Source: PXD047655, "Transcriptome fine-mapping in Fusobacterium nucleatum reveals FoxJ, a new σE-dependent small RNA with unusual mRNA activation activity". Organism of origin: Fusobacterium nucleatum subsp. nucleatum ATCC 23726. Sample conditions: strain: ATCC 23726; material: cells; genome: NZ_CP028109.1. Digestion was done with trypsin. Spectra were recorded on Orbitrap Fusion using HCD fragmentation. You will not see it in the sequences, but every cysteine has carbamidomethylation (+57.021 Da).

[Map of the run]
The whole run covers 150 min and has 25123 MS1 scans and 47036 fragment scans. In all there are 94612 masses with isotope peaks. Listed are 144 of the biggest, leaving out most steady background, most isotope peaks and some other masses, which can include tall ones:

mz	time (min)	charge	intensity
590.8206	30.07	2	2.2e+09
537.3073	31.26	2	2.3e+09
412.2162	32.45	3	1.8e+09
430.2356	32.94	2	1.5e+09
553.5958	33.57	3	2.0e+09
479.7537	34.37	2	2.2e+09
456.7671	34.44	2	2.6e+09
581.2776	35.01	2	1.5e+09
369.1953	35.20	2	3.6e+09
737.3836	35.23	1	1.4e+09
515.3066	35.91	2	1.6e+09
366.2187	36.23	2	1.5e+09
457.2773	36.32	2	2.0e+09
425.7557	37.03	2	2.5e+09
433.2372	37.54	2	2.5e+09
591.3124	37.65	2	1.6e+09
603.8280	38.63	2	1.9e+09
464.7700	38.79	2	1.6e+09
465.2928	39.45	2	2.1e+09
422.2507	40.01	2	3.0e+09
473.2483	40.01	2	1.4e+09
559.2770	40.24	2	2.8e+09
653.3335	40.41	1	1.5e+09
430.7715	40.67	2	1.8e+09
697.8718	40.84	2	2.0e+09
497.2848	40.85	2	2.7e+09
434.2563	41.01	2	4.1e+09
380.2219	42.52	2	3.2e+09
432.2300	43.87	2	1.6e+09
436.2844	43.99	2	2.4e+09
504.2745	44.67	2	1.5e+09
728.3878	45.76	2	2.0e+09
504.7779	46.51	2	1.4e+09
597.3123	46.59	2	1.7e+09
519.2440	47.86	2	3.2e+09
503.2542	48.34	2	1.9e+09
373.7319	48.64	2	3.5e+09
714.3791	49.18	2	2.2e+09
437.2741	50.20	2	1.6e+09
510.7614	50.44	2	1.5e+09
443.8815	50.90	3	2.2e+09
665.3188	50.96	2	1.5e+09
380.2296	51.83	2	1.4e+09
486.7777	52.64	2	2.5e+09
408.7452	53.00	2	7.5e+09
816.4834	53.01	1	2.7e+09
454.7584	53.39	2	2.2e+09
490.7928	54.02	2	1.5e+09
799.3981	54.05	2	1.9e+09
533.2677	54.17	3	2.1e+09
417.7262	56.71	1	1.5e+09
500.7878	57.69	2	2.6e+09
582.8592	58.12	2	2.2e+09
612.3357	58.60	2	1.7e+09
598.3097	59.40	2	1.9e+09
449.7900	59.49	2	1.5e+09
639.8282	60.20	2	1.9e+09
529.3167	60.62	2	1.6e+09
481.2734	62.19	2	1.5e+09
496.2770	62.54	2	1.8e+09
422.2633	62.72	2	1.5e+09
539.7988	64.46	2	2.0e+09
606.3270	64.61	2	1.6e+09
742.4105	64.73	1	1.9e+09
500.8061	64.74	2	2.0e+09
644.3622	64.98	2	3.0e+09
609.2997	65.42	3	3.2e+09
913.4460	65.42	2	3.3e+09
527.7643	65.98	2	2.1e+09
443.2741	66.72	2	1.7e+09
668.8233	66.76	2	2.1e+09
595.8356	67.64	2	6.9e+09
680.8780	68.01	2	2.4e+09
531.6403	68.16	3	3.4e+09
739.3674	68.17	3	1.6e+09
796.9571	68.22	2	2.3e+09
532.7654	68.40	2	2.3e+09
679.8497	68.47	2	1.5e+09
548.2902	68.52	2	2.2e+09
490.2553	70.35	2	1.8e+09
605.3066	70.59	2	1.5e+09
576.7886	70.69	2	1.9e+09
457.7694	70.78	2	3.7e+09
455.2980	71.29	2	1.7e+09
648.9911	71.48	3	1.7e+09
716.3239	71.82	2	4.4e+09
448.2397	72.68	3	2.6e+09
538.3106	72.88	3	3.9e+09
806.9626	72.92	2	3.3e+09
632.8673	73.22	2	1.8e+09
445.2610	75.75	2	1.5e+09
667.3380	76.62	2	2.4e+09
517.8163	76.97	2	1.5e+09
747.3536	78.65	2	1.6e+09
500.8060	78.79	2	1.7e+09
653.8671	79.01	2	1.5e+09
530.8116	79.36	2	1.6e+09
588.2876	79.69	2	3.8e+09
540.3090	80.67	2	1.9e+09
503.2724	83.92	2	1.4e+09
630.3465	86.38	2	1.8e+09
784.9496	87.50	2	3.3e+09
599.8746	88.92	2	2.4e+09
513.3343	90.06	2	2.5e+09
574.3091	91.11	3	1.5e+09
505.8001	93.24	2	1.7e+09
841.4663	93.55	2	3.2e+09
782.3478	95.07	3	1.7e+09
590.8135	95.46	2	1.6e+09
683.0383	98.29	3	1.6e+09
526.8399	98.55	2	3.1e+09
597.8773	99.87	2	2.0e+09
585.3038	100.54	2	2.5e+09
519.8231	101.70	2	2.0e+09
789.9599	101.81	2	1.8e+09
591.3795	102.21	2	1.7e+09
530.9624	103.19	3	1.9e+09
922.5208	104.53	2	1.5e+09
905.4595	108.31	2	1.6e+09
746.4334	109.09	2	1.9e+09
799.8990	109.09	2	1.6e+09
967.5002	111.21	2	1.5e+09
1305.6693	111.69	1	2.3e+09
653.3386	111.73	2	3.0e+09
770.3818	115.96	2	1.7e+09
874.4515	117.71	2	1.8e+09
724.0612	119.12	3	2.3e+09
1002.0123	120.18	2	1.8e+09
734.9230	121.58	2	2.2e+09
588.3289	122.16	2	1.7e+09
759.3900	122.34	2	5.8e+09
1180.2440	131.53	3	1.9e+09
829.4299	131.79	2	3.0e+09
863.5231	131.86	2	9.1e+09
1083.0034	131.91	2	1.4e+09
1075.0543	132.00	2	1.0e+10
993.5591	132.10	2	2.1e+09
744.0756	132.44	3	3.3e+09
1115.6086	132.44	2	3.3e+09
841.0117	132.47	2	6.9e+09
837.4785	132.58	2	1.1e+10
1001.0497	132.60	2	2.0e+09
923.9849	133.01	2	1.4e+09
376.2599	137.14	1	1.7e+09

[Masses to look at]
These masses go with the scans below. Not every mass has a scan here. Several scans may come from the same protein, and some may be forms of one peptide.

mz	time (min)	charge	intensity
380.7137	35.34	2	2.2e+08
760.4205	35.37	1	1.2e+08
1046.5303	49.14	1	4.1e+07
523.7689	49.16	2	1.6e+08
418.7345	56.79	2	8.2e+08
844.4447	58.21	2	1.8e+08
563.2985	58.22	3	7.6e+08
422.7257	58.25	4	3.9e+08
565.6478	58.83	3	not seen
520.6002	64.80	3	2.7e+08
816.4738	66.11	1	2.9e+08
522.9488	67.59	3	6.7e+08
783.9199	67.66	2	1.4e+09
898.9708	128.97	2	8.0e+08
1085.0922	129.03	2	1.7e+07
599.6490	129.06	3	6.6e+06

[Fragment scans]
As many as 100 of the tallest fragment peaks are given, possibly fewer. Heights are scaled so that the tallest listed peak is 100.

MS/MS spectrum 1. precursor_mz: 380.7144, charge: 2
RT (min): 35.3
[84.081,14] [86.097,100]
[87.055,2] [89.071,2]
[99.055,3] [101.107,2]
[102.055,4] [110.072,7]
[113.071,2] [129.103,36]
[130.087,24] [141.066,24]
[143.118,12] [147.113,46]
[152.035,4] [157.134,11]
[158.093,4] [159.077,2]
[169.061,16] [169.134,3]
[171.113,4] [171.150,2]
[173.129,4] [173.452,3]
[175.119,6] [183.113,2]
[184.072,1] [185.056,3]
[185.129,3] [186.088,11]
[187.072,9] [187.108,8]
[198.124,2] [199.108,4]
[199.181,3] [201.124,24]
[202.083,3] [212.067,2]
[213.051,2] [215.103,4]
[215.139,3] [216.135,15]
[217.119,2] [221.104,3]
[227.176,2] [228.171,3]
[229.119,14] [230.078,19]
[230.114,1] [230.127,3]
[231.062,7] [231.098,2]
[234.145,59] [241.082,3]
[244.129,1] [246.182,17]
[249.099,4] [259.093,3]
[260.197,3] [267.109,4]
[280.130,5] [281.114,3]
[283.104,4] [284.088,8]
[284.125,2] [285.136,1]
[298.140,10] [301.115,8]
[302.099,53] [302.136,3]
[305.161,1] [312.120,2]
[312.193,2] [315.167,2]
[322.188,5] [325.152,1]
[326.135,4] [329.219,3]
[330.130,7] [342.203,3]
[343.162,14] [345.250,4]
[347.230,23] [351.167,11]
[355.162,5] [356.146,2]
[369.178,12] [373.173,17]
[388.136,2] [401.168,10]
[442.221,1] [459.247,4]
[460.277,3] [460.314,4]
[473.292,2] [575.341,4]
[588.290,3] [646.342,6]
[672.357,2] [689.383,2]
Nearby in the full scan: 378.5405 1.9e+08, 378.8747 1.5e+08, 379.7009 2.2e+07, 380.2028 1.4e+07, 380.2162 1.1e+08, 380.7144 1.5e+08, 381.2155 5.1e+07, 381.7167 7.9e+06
Matched peaks: immonium L/I at 86.10; y2 at 234.15; y1 at 147.11; y1-H2O at 129.10; y1-NH3 at 130.09; y3 at 347.23; b2-NH3 at 169.06; y2-H2O at 216.14; internal NDI at 343.16; immonium K-NH3 at 84.08; b2 at 186.09; b3 at 301.12; b3-NH3 at 284.09; y4 at 460.31; a2 at 158.09; y5 at 575.34; b3-H2O at 283.10; y3-H2O at 329.22; internal DIL at 342.20; immonium N at 87.06; immonium K at 101.11; y2-NH3 at 217.12; y6 at 689.38; y6-NH3 at 672.36
Top candidate: ANDILSK
Confidence in the match: 99%
Other contenders: none in contention
From: Fructose-bisphosphate aldolase class 1 (fda, Q8RGH3)

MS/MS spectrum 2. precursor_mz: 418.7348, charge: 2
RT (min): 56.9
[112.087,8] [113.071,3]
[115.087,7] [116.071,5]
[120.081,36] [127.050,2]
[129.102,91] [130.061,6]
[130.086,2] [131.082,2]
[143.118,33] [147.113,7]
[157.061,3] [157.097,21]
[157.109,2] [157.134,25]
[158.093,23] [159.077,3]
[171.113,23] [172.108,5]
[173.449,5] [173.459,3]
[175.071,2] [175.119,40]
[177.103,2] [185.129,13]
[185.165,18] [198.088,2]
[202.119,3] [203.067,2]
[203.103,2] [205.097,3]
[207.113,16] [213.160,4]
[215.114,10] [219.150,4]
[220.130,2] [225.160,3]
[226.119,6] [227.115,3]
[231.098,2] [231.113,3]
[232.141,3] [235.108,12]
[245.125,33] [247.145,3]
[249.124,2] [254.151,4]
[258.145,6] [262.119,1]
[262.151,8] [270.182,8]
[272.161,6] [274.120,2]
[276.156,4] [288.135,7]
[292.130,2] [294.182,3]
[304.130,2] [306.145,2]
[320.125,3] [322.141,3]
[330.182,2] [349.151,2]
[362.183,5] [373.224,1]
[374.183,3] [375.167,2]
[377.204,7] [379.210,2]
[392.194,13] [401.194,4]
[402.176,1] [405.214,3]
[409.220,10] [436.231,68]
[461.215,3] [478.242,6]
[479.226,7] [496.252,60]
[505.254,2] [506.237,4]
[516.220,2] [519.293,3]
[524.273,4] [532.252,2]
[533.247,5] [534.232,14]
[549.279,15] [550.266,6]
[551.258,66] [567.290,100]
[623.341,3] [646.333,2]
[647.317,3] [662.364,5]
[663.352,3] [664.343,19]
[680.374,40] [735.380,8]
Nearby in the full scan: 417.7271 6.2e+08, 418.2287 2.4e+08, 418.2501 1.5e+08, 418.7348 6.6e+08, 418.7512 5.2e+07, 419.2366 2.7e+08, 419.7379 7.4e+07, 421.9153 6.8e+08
Matched peaks: y5 at 567.29; a2 at 129.10; y4 at 496.25; y1 at 175.12; y6 at 680.37; immonium F at 120.08; y2-NH3 at 245.13; internal IA-CO at 157.13; y1-NH3 at 158.09; b2 at 157.10; internal VI-CO at 185.17; internal SF-CO at 207.11; y5-H2O at 549.28; y3-NH3 at 392.19; internal IA at 185.13; internal SF at 235.11; y3 at 409.22; y2 at 262.15; immonium R-NH3 at 112.09; b3 at 270.18; y4-NH3 at 479.23; internal ASF-H2O at 288.14; internal IAS at 272.16; y5-NH3 at 550.27; y4-H2O at 478.24; internal VI at 213.16; internal IAS-H2O at 254.15; internal SFS at 322.14; y6-NH3 at 663.35; internal AS at 159.08; y1-H2O at 157.11; internal SFS-H2O at 304.13; internal ASF at 306.15; internal AS-CO at 131.08
Top candidate: GVIASFSR
Confidence in the match: 99%
Other contenders: none in contention
From: Fructose-bisphosphate aldolase class 1 (fda, Q8RGH3)

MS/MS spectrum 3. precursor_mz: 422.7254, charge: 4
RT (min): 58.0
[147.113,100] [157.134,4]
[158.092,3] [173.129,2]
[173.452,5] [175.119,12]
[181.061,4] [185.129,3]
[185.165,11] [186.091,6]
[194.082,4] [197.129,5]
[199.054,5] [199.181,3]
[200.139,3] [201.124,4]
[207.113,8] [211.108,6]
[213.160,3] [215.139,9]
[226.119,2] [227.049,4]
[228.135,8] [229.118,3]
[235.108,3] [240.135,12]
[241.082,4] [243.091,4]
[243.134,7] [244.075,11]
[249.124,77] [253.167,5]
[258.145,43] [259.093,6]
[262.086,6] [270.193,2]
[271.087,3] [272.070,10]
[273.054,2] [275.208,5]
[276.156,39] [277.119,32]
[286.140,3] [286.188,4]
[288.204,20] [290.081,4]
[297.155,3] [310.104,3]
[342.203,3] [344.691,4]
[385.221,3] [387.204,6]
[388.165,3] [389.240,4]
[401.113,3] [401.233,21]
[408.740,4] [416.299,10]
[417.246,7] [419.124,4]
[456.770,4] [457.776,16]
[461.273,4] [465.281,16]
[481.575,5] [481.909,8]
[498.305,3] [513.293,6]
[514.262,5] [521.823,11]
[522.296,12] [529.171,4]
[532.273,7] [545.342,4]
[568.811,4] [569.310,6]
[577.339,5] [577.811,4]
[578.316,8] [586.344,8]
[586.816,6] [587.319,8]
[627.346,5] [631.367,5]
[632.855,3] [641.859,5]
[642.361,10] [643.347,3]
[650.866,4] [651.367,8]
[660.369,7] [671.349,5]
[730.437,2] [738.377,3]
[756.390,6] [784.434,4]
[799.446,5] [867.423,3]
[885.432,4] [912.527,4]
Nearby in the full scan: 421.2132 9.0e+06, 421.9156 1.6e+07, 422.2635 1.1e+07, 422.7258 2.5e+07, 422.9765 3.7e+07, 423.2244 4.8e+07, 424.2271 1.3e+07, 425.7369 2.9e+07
Matched peaks: y1 at 147.11; y7²⁺ at 465.28; y8²⁺ at 521.82; y3 at 416.30; y5-H2O at 642.36; b2 at 228.14; y9²⁺ at 586.34; y5 at 660.37; b2-NH3 at 211.11; internal LRDE at 514.26; y9-H2O²⁺ at 577.34; y10-H2O²⁺ at 641.86; y6-NH3 at 799.45; y6²⁺ at 408.74; y7-NH3 at 912.53; y7-NH3²⁺ at 456.77; y10²⁺ at 650.87; y4 at 545.34; internal CEE at 419.12; y2-NH3 at 286.19; b3 at 388.17; internal ILRD at 498.31; y5-NH3 at 643.35; internal LRD at 385.22; a2 at 200.14; internal CEE-H2O at 401.11
Top candidate: VQCEEILRDEIRK
Confidence in the match: 99%
Other contenders: none in contention
From: Fructose-bisphosphate aldolase class 1 (fda, Q8RGH3)

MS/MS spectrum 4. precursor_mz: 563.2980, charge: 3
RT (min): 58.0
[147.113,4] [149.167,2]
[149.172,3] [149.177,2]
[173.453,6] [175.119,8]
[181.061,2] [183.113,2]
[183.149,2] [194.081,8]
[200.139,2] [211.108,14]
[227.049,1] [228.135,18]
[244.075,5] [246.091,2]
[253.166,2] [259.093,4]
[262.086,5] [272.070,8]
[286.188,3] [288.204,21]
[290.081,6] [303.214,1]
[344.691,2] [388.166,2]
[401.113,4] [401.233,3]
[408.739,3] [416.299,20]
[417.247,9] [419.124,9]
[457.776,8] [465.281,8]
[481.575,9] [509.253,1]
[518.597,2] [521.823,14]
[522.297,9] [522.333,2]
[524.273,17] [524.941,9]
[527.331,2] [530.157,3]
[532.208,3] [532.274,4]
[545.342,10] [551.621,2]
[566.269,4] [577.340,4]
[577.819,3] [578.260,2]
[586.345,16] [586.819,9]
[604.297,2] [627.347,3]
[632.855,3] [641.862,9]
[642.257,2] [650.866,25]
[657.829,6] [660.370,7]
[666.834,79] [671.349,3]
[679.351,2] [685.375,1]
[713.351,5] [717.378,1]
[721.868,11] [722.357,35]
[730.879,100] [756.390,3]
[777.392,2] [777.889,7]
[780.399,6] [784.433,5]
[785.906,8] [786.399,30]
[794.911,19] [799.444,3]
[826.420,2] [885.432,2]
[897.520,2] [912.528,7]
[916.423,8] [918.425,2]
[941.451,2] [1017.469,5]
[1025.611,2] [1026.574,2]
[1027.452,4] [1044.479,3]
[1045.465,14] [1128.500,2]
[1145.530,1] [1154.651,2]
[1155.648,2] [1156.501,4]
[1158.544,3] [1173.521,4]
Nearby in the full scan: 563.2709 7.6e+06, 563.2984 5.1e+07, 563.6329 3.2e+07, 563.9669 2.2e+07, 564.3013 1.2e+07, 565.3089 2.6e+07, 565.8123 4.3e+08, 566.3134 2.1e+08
The same neutral mass as scan 3, at another charge and at about the same time. Recurring here: that scan's y3, y4, y5, y6²⁺, y7²⁺, y8²⁺, y9²⁺ and y10²⁺.
Matched peaks: y11²⁺ at 730.88; y12-NH3²⁺ at 786.40; y10²⁺ at 650.87; y3 at 416.30; y12²⁺ at 794.91; b2 at 228.14; y9²⁺ at 586.35; b2-NH3 at 211.11; y8²⁺ at 521.82; y4 at 545.34; internal CEE at 419.12; y10-H2O²⁺ at 641.86; y12-H2O²⁺ at 785.91; internal CE-H2O at 272.07; y7²⁺ at 465.28; y5 at 660.37; y7-NH3 at 912.53; internal CE at 290.08; internal CE-CO at 262.09; internal CEE-H2O at 401.11; y9-H2O²⁺ at 577.34; internal EE at 259.09; y1 at 147.11; y6²⁺ at 408.74; y2-NH3 at 286.19; y6-NH3 at 799.44; internal CEEI at 532.21; y8-NH3 at 1025.61; y4-H2O at 527.33; a2 at 200.14; y9-NH3 13C at 1155.65; y9-NH3 at 1154.65; b3 at 388.17; y2 at 303.21
Top candidate: VQCEEILRDEIRK
Confidence in the match: 99%
Other contenders: none in contention
From: Fructose-bisphosphate aldolase class 1 (fda, Q8RGH3)
Probably co-isolated: VSDFIYNNR (2+), giving y1 at 175.12; y4 at 566.27; y5 at 679.35; y6 at 826.42; y7 at 941.45

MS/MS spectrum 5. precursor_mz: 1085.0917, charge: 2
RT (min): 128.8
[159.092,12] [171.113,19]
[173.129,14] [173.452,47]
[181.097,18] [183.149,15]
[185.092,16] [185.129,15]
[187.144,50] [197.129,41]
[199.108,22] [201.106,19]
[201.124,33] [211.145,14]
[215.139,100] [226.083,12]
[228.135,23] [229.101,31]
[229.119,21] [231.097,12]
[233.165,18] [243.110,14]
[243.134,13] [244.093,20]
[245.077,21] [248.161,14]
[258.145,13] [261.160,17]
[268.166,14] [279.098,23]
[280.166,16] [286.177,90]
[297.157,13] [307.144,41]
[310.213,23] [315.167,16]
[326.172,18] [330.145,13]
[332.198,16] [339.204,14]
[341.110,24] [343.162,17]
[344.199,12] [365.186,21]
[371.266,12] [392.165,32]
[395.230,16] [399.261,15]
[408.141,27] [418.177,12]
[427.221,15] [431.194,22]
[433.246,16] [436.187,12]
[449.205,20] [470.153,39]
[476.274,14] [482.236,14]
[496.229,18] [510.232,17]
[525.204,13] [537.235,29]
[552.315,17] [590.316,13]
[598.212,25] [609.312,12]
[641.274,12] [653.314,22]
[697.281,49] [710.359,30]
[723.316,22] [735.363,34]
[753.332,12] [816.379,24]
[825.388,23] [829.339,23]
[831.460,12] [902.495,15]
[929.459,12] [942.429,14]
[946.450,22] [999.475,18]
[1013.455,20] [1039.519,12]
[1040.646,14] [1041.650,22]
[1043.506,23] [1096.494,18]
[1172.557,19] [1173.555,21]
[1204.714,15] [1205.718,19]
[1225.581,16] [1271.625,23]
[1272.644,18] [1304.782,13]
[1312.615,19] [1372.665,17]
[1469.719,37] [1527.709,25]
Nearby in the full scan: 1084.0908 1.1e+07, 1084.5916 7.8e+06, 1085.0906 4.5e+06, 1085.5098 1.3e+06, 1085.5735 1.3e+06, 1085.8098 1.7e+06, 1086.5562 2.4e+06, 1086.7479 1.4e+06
Matched peaks: y12 at 1469.72; y12²⁺ at 735.36; y6 at 816.38; y8 at 1043.51; y10 at 1271.63; y5 at 653.31; y9 13C at 1173.56; y9 at 1172.56; y11 at 1372.67; y3 at 395.23; y2 at 248.16; y7 at 929.46
Top candidate: MLKLTLPTVENLYEEFTK
Confidence in the match: 75%
Other contenders: none in contention
From: Fructose-bisphosphate aldolase class 1 (fda, Q8RGH3), if the peptide is right

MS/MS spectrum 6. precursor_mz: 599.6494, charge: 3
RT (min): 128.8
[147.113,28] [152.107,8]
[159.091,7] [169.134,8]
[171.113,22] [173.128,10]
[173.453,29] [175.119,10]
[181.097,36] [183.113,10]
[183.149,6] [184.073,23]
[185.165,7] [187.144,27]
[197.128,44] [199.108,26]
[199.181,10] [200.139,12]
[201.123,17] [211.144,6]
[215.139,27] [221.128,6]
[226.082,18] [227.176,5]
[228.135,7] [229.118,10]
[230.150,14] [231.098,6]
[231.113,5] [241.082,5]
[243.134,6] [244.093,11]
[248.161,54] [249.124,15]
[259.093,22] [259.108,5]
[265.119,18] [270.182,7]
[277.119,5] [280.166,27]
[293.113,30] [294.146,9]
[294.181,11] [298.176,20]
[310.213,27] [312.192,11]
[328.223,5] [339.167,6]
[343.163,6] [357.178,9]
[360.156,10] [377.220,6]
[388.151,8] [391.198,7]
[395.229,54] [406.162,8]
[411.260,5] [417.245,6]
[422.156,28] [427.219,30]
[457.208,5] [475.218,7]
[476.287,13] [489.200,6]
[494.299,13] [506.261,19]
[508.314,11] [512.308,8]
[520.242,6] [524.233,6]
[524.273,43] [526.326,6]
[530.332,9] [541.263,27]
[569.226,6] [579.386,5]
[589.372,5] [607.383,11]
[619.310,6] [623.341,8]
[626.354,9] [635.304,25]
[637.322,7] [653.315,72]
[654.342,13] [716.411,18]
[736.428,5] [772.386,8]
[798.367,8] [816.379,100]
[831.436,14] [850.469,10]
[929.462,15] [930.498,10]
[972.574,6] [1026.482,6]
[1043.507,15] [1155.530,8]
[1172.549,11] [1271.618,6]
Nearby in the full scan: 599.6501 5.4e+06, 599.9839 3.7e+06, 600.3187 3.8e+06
Matched peaks: y6 at 816.38; y5 at 653.32; y2 at 248.16; y3 at 395.23; b2-H2O at 197.13; y4 at 524.27; internal PT-H2O at 181.10; internal YE at 293.11; internal PTVE at 427.22; internal YEE at 422.16; y1 at 147.11; b2 at 215.14; b3-H2O at 310.21; a2 at 187.14; internal PTVEN at 541.26; internal PTV-H2O at 280.17; internal PT at 199.11; y5-H2O at 635.30; internal EE at 259.09; internal PT-CO at 171.11; internal PTV at 298.18; y4-H2O at 506.26; internal EN-H2O at 226.08; internal YE-CO at 265.12; internal TV at 201.12; y7 at 929.46; y8 at 1043.51; internal FT at 249.12; y2-H2O at 230.15; internal PTVENL at 654.34; internal NL-CO at 200.14; b5-H2O at 508.31; b6-H2O at 607.38; internal TLP-H2O at 294.18; y9 at 1172.55; internal EN at 244.09; internal TLP at 312.19; b8-H2O at 850.47; internal TV-H2O at 183.11; internal VE at 229.12; internal TV-CO at 173.13; internal ENL at 357.18; y6-H2O at 798.37; y9-NH3 at 1155.53; internal EEF at 406.16; internal EEF-H2O at 388.15; internal NLY at 391.20; internal NL at 228.14; y8-NH3 at 1026.48; internal EE-CO at 231.10; internal LP-CO at 183.15; b5 at 526.33; y3-H2O at 377.22; internal ENLY at 520.24; y10 at 1271.62; internal LP at 211.14; internal YEEF at 569.23; internal ENL-H2O at 339.17; internal FT-CO at 221.13; internal VEN at 343.16; internal LPTV at 411.26; b7-H2O at 736.43; internal EF at 277.12; internal FT-H2O at 231.11; internal EE-H2O at 241.08; b3 at 328.22; internal EF-H2O at 259.11
Top candidate: LTLPTVENLYEEFTK
Confidence in the match: 99%
Other contenders: none in contention
From: Fructose-bisphosphate aldolase class 1 (fda, Q8RGH3)

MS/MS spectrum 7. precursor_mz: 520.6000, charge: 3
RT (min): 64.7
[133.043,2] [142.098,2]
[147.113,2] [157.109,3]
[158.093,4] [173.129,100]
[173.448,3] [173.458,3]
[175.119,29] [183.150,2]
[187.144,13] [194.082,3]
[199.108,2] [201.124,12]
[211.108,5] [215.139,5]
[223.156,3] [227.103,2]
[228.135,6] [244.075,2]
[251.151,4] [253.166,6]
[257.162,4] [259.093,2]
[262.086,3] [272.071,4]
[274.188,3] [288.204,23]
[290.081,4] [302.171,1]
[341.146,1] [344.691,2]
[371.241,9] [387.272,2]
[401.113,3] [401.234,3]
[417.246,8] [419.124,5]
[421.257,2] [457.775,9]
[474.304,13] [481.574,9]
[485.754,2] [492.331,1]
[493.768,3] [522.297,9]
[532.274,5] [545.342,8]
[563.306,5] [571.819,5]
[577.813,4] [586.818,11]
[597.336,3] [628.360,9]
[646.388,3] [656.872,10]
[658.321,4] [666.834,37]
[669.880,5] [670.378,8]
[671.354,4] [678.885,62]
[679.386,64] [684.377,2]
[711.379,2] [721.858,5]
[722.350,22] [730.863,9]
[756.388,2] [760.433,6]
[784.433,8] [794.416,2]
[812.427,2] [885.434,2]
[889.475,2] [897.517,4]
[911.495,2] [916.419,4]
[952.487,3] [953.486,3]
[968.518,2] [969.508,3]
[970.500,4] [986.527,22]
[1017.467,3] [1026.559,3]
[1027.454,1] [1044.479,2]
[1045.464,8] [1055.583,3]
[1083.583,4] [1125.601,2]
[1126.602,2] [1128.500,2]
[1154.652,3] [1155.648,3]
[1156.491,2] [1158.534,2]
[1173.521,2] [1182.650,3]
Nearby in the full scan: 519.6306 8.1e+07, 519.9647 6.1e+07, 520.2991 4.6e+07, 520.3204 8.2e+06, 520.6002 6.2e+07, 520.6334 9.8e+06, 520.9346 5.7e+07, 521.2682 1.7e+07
Compared with scan 4, this peptide measures about 128.09 Da lighter. Recurring here: scan 4's b2. Moved by the same mass, divided by the ion's charge: scan 4's y2 to 175.12 (y1 here), y3 to 288.20 (y2 here), y4 to 417.25 (y3 here), y5 to 532.27 (y4 here), y6²⁺ to 344.69 (y5²⁺ here).
Matched peaks: y10²⁺ at 666.83; y1 at 175.12; y2 at 288.20; y11-NH3²⁺ at 722.35; y9²⁺ at 586.82; y11²⁺ at 730.86; y7²⁺ at 457.78; y8²⁺ at 522.30; y6-NH3 at 784.43; y3 at 417.25; b2 at 228.14; y11-H2O²⁺ at 721.86; internal CEE at 419.12; y4 at 532.27; b2-NH3 at 211.11; y1-NH3 at 158.09; y9-H2O²⁺ at 577.81; y10-NH3²⁺ at 658.32; y7-NH3 at 897.52; y5-NH3 at 671.35; y8-NH3 at 1026.56; internal CEE-H2O at 401.11; y6²⁺ at 401.23; y1-H2O at 157.11; y5²⁺ at 344.69; immonium C(cam) at 133.04
Top candidate: VQCEEILRDEIR
Confidence in the match: 99%
Other contenders: none in contention
From: Fructose-bisphosphate aldolase class 1 (fda, Q8RGH3)
Probably co-isolated: SITLRPENTASLVR (3+), giving b2 at 201.12; y2 at 274.19; b3 at 302.17; y3 at 387.27; y4 at 474.30; y5 at 545.34; y6 at 646.39; y7 at 760.43; y8 at 889.48; b8 at 911.50; y9 at 986.53; b10 at 1083.58

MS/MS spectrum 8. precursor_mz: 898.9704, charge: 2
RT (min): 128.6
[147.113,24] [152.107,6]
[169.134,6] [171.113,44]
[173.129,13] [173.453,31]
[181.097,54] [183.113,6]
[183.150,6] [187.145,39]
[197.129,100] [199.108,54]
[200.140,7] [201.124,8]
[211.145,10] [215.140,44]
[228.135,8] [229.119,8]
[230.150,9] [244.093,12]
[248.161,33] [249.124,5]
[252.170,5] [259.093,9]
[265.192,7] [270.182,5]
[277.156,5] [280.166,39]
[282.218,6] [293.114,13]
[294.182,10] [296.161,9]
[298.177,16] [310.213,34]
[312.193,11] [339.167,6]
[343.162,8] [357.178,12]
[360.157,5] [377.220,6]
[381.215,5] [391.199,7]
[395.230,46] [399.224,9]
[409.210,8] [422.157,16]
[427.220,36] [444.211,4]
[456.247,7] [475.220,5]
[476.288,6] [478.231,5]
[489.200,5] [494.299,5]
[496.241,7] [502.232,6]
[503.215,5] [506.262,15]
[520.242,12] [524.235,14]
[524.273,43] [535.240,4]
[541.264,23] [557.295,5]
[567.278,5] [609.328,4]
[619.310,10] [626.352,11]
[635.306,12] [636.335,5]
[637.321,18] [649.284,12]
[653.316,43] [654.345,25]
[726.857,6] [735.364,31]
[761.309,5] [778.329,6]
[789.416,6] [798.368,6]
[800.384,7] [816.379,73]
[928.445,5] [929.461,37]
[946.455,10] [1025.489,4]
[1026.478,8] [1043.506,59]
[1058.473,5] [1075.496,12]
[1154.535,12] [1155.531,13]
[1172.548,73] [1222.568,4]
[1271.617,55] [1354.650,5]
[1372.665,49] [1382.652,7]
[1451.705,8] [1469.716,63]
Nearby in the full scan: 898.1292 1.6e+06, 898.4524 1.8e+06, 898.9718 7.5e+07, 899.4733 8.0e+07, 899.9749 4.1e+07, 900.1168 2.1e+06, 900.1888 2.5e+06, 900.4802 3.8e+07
The same neutral mass as scan 6, in a different charge state and at about the same time. Shared peaks include that scan's y3, y4, y5, y6, y7, y8, y9 and y10.
Matched peaks: b2-H2O at 197.13; y6 at 816.38; y9 at 1172.55; y12 at 1469.72; y8 at 1043.51; y10 at 1271.62; internal PT-H2O at 181.10; internal PT at 199.11; y11 at 1372.67; y3 at 395.23; internal PT-CO at 171.11; b2 at 215.14; y4 at 524.27; y5 at 653.32; a2 at 187.15; internal PTV-H2O at 280.17; y7 at 929.46; internal PTVE at 427.22; b3-H2O at 310.21; y2 at 248.16; y12²⁺ at 735.36; internal PTVENL at 654.35; y1 at 147.11; internal PTVEN at 541.26; internal PTV at 298.18; internal YEE at 422.16; y4-H2O at 506.26; internal TV-CO at 173.13; internal YE at 293.11; y9-NH3 at 1155.53; internal ENL at 357.18; internal ENLY at 520.24; internal EN at 244.09; y9-H2O at 1154.54; y5-H2O at 635.31; internal TLP at 312.19; internal TLP-H2O at 294.18; internal LP at 211.15; y2-H2O at 230.15; internal EE at 259.09; internal VEN at 343.16; y8-NH3 at 1026.48; internal TV at 201.12; internal NL at 228.14; internal VE at 229.12; y12-H2O at 1451.71; internal NLY at 391.20; internal VENL at 456.25; internal NL-CO at 200.14; y6-H2O at 798.37; internal TV-H2O at 183.11; internal ENL-H2O at 339.17; y3-H2O at 377.22; internal LP-CO at 183.15; y11-H2O at 1354.65; internal FT at 249.12; internal LY at 277.16; internal LYEE at 535.24; internal TVEN at 444.21; y8-H2O at 1025.49
Top candidate: LTLPTVENLYEEFTK
Confidence in the match: 99%
Other contenders: none in contention
From: Fructose-bisphosphate aldolase class 1 (fda, Q8RGH3)

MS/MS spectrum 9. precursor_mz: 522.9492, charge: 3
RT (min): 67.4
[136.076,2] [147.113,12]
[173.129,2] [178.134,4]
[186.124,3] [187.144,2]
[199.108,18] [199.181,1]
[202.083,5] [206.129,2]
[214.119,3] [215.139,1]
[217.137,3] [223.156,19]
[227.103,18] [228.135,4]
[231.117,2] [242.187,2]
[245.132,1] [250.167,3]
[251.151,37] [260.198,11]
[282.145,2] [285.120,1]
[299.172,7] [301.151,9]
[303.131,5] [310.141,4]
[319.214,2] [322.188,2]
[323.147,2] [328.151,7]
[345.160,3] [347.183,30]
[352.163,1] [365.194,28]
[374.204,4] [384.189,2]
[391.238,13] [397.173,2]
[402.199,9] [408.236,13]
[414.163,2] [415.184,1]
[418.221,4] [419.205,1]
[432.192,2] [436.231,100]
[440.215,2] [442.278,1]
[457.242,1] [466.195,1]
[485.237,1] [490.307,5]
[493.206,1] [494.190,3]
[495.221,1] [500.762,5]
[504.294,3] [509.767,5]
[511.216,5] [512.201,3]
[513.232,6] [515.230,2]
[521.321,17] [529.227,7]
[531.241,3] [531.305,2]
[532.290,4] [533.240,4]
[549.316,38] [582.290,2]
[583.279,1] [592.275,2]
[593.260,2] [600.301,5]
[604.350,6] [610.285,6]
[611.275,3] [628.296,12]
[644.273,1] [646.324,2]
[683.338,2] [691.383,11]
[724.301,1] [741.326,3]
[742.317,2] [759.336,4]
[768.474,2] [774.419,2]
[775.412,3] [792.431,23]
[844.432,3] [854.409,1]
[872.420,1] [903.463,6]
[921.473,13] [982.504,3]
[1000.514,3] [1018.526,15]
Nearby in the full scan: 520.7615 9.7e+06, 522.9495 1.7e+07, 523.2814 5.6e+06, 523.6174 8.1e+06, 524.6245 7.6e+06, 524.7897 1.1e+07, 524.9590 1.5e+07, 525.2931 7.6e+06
Matched peaks: b4 at 436.23; b5 at 549.32; b2 at 251.15; b3-H2O at 347.18; b3 at 365.19; y7 at 792.43; a2 at 223.16; internal PE at 227.10; internal PE-CO at 199.11; a5 at 521.32; y9 at 1018.53; y3 at 391.24; a4 at 408.24; y8 at 921.47; internal PETSNV at 628.30; y1 at 147.11; y6 at 691.38; y2 at 260.20; internal SNV at 301.15; internal TSNV at 402.20; internal LNA at 299.17; internal PET at 328.15; internal PETSN at 529.23; y5 at 604.35; y8-H2O at 903.46; internal SN at 202.08; y4 at 490.31; internal TSN at 303.13; y9²⁺ at 509.77; y9-H2O²⁺ at 500.76; internal LN at 228.14; internal PET-H2O at 310.14; b4-H2O at 418.22; b5-NH3 at 532.29; internal NV at 214.12; y9-H2O at 1000.51; b7 at 775.41; internal NVM at 345.16; internal NV-CO at 186.12; internal ML-CO at 217.14; internal SNVM at 432.19; b5-H2O at 531.31; y7-H2O at 774.42; y2-H2O at 242.19; internal VM at 231.12; internal TSN-H2O at 285.12; internal ML at 245.13; b4-NH3 at 419.21; internal PETS at 415.18
Top candidate: HLNALPETSNVMLK
Confidence in the match: 99%
Other contenders: none in contention
From: Fructose-bisphosphate aldolase class 1 (fda, Q8RGH3)

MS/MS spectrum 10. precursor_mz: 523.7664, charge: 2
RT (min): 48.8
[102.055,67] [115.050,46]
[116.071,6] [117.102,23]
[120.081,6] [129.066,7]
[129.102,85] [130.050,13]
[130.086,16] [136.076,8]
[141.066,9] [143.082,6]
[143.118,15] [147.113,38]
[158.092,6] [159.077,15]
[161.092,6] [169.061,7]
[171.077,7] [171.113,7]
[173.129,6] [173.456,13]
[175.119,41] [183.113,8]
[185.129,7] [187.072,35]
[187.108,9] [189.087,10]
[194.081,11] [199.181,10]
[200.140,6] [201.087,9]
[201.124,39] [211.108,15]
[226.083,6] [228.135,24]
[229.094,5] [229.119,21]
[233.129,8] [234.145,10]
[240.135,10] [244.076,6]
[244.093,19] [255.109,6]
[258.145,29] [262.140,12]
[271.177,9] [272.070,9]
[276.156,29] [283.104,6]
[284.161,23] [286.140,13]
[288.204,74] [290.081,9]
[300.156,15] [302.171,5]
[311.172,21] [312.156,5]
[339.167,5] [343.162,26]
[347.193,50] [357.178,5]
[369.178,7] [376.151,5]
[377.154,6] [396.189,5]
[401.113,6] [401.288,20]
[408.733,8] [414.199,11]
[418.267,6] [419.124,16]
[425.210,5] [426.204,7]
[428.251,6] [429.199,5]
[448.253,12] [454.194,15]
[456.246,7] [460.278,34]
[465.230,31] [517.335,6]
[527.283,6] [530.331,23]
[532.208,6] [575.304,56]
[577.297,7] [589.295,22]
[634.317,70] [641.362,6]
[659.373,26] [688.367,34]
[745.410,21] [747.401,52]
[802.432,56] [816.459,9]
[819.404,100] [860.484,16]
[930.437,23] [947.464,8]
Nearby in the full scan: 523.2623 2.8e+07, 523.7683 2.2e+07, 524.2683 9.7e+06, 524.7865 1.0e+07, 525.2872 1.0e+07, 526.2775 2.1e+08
Against scan 7, the neutral mass is about 513.26 Da lighter. Recurring here: scan 7's b2, y1 and y2.
Matched peaks: y6 at 819.40; y2 at 288.20; immonium E at 102.06; y1 at 175.12; y7-H2O²⁺ at 465.23; y5 at 659.37; b2 at 228.14; y7-NH3 at 930.44; y4 at 530.33; y3 at 401.29; internal CEE at 419.12; b2-NH3 at 211.11; y2-NH3 at 271.18; y7 at 947.46; internal CEEI at 532.21; y1-NH3 at 158.09; y5-H2O at 641.36; internal CEE-H2O at 401.11; a2 at 200.14
Top candidate: VQCEEILR
Confidence in the match: 90%
Other contenders: none in contention
From: Fructose-bisphosphate aldolase class 1 (fda, Q8RGH3)

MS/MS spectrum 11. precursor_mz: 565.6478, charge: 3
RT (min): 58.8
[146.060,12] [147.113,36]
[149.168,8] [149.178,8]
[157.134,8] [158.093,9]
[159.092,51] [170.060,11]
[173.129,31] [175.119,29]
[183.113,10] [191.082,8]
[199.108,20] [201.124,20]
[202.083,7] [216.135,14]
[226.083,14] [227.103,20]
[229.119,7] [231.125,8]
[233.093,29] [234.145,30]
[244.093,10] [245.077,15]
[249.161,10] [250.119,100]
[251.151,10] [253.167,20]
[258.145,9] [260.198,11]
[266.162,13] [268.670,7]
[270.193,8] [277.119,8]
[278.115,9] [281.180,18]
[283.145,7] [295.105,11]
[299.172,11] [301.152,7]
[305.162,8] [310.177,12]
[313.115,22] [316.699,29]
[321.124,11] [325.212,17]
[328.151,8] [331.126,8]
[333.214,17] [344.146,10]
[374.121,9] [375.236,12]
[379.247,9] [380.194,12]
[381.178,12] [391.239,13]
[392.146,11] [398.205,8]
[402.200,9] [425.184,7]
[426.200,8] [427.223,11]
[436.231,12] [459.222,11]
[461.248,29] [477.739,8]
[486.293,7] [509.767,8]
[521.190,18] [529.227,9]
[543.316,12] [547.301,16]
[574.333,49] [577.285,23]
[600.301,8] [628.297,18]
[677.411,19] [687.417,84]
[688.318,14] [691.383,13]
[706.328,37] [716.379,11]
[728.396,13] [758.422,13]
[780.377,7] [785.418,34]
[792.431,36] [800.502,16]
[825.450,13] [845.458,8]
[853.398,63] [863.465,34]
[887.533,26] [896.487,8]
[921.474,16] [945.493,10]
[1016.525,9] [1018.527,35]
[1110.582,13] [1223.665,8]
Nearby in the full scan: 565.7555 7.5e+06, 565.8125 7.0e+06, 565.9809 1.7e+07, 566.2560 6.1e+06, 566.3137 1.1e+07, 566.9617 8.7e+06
Relative to scan 9, the neutral mass is about 128.10 Da heavier. The peaks in common include that scan's y1, y2, y3, y6, y7, y8, y9 and y9²⁺. Moved by the same mass: that scan's b2 to 379.25 (b3 here), b5 to 677.41 (b6 here).
Matched peaks: y1 at 147.11; y7 at 792.43; y9 at 1018.53; b6 at 677.41; y8 at 921.47; b5-NH3 at 547.30; y3 at 391.24; b2 at 266.16; y6 at 691.38; y2 at 260.20; b3 at 379.25; y9²⁺ at 509.77
Top candidate: KHLNALPETSNVMLK
Confidence in the match: 90%
Other contenders: none in contention
From: Fructose-bisphosphate aldolase class 1 (fda, Q8RGH3)
Probably co-isolated: ENSILINTAR (2+), giving y1 at 175.12; b2 at 244.09; b3 at 331.13; y4 at 461.25; y5 at 574.33; y6 at 687.42; y7 at 800.50; y8 at 887.53

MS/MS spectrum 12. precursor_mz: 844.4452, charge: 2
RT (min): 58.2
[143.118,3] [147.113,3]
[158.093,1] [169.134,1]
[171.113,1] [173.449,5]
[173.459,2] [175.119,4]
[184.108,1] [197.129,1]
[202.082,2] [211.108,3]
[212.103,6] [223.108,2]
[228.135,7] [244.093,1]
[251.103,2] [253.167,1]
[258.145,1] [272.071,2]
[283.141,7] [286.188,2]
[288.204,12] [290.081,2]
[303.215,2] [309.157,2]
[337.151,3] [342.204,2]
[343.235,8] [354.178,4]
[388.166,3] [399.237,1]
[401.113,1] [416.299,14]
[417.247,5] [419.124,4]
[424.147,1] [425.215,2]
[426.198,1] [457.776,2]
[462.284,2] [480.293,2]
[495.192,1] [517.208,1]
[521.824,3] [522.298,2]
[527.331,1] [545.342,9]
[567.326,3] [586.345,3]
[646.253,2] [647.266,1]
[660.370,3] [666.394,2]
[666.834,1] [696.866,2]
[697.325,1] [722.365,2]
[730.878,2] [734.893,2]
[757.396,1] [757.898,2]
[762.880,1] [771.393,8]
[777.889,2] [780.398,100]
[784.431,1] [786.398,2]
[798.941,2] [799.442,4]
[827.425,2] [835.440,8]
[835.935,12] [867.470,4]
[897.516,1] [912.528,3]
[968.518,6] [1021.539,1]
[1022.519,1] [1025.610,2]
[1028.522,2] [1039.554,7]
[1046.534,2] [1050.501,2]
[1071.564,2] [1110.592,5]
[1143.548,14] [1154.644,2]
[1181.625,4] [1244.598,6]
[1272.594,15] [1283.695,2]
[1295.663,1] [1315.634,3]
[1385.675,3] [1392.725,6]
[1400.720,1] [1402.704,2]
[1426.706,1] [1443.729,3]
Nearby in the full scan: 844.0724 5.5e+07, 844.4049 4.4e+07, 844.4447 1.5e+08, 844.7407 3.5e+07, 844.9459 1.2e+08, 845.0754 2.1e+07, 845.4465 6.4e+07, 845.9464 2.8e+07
Same neutral mass as scan 3, at another charge and at about the same time. The peaks in common include that scan's b2, b3, y1, y3, y4, y5, y8²⁺ and y9²⁺.
Matched peaks: b10 at 1272.59; y3 at 416.30; b9 at 1143.55; prec-NH3²⁺ at 835.94; y4 at 545.34; b12²⁺ at 771.39; prec-H2O²⁺ at 835.44; b2 at 228.14; a10 at 1244.60; internal CEE at 419.12; y6-NH3 at 799.44; y5 at 660.37; y11-NH3 at 1443.73; b2-NH3 at 211.11; y1 at 147.11; b11 at 1385.68; y9²⁺ at 586.35; y7-NH3 at 912.53; y8²⁺ at 521.82; b3 at 388.17; y8-NH3 at 1025.61; b5 at 646.25; b8 at 1028.52; y11²⁺ at 730.88; y11-NH3²⁺ at 722.37; y2-NH3 at 286.19; y10-NH3 at 1283.70; y12-NH3²⁺ at 786.40; y2 at 303.22; y4-H2O at 527.33; internal CEE-H2O at 401.11; b4 at 517.21; b12-NH3²⁺ at 762.88; internal EIR at 399.24
Top candidate: VQCEEILRDEIRK
Confidence in the match: 99%
Other contenders: none in contention
From: Fructose-bisphosphate aldolase class 1 (fda, Q8RGH3)
Probably co-isolated: GLYSNEAGMGSAPNAAATSNVSHPVK (3+), giving b2 at 171.11; y3 at 343.24; y4 at 480.29; y5 at 567.33; y6 at 666.39; y8 at 867.47; y9 at 968.52; y10 at 1039.55; y11 at 1110.59; y12 at 1181.63; y14 at 1392.73

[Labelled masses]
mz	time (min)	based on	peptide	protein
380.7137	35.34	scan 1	ANDILSK	fda
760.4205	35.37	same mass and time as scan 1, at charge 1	ANDILSK	fda
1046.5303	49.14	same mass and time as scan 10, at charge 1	VQCEEILR	fda
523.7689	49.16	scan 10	VQCEEILR	fda
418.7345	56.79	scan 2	GVIASFSR	fda
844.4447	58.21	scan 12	VQCEEILRDEIRK	fda
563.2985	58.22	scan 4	VQCEEILRDEIRK	fda
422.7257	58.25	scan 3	VQCEEILRDEIRK	fda
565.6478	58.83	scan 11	KHLNALPETSNVMLK	fda
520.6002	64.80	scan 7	VQCEEILRDEIR	fda
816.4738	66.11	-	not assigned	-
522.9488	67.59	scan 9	HLNALPETSNVMLK	fda
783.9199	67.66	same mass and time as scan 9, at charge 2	HLNALPETSNVMLK	fda
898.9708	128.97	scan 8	LTLPTVENLYEEFTK	fda
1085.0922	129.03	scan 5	MLKLTLPTVENLYEEFTK (uncertain)	fda, if the peptide is right
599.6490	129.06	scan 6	LTLPTVENLYEEFTK	fda

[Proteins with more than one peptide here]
- Scans 1, 2, 3, 4, 6, 7, 8, 9, 10, 11 and 12: 8 peptides of Fructose-bisphosphate aldolase class 1 (fda, Q8RGH3). These scans cover residues 187-228, 247-253 and 256-263 of its 295 residues. Scan 5 may belong here too.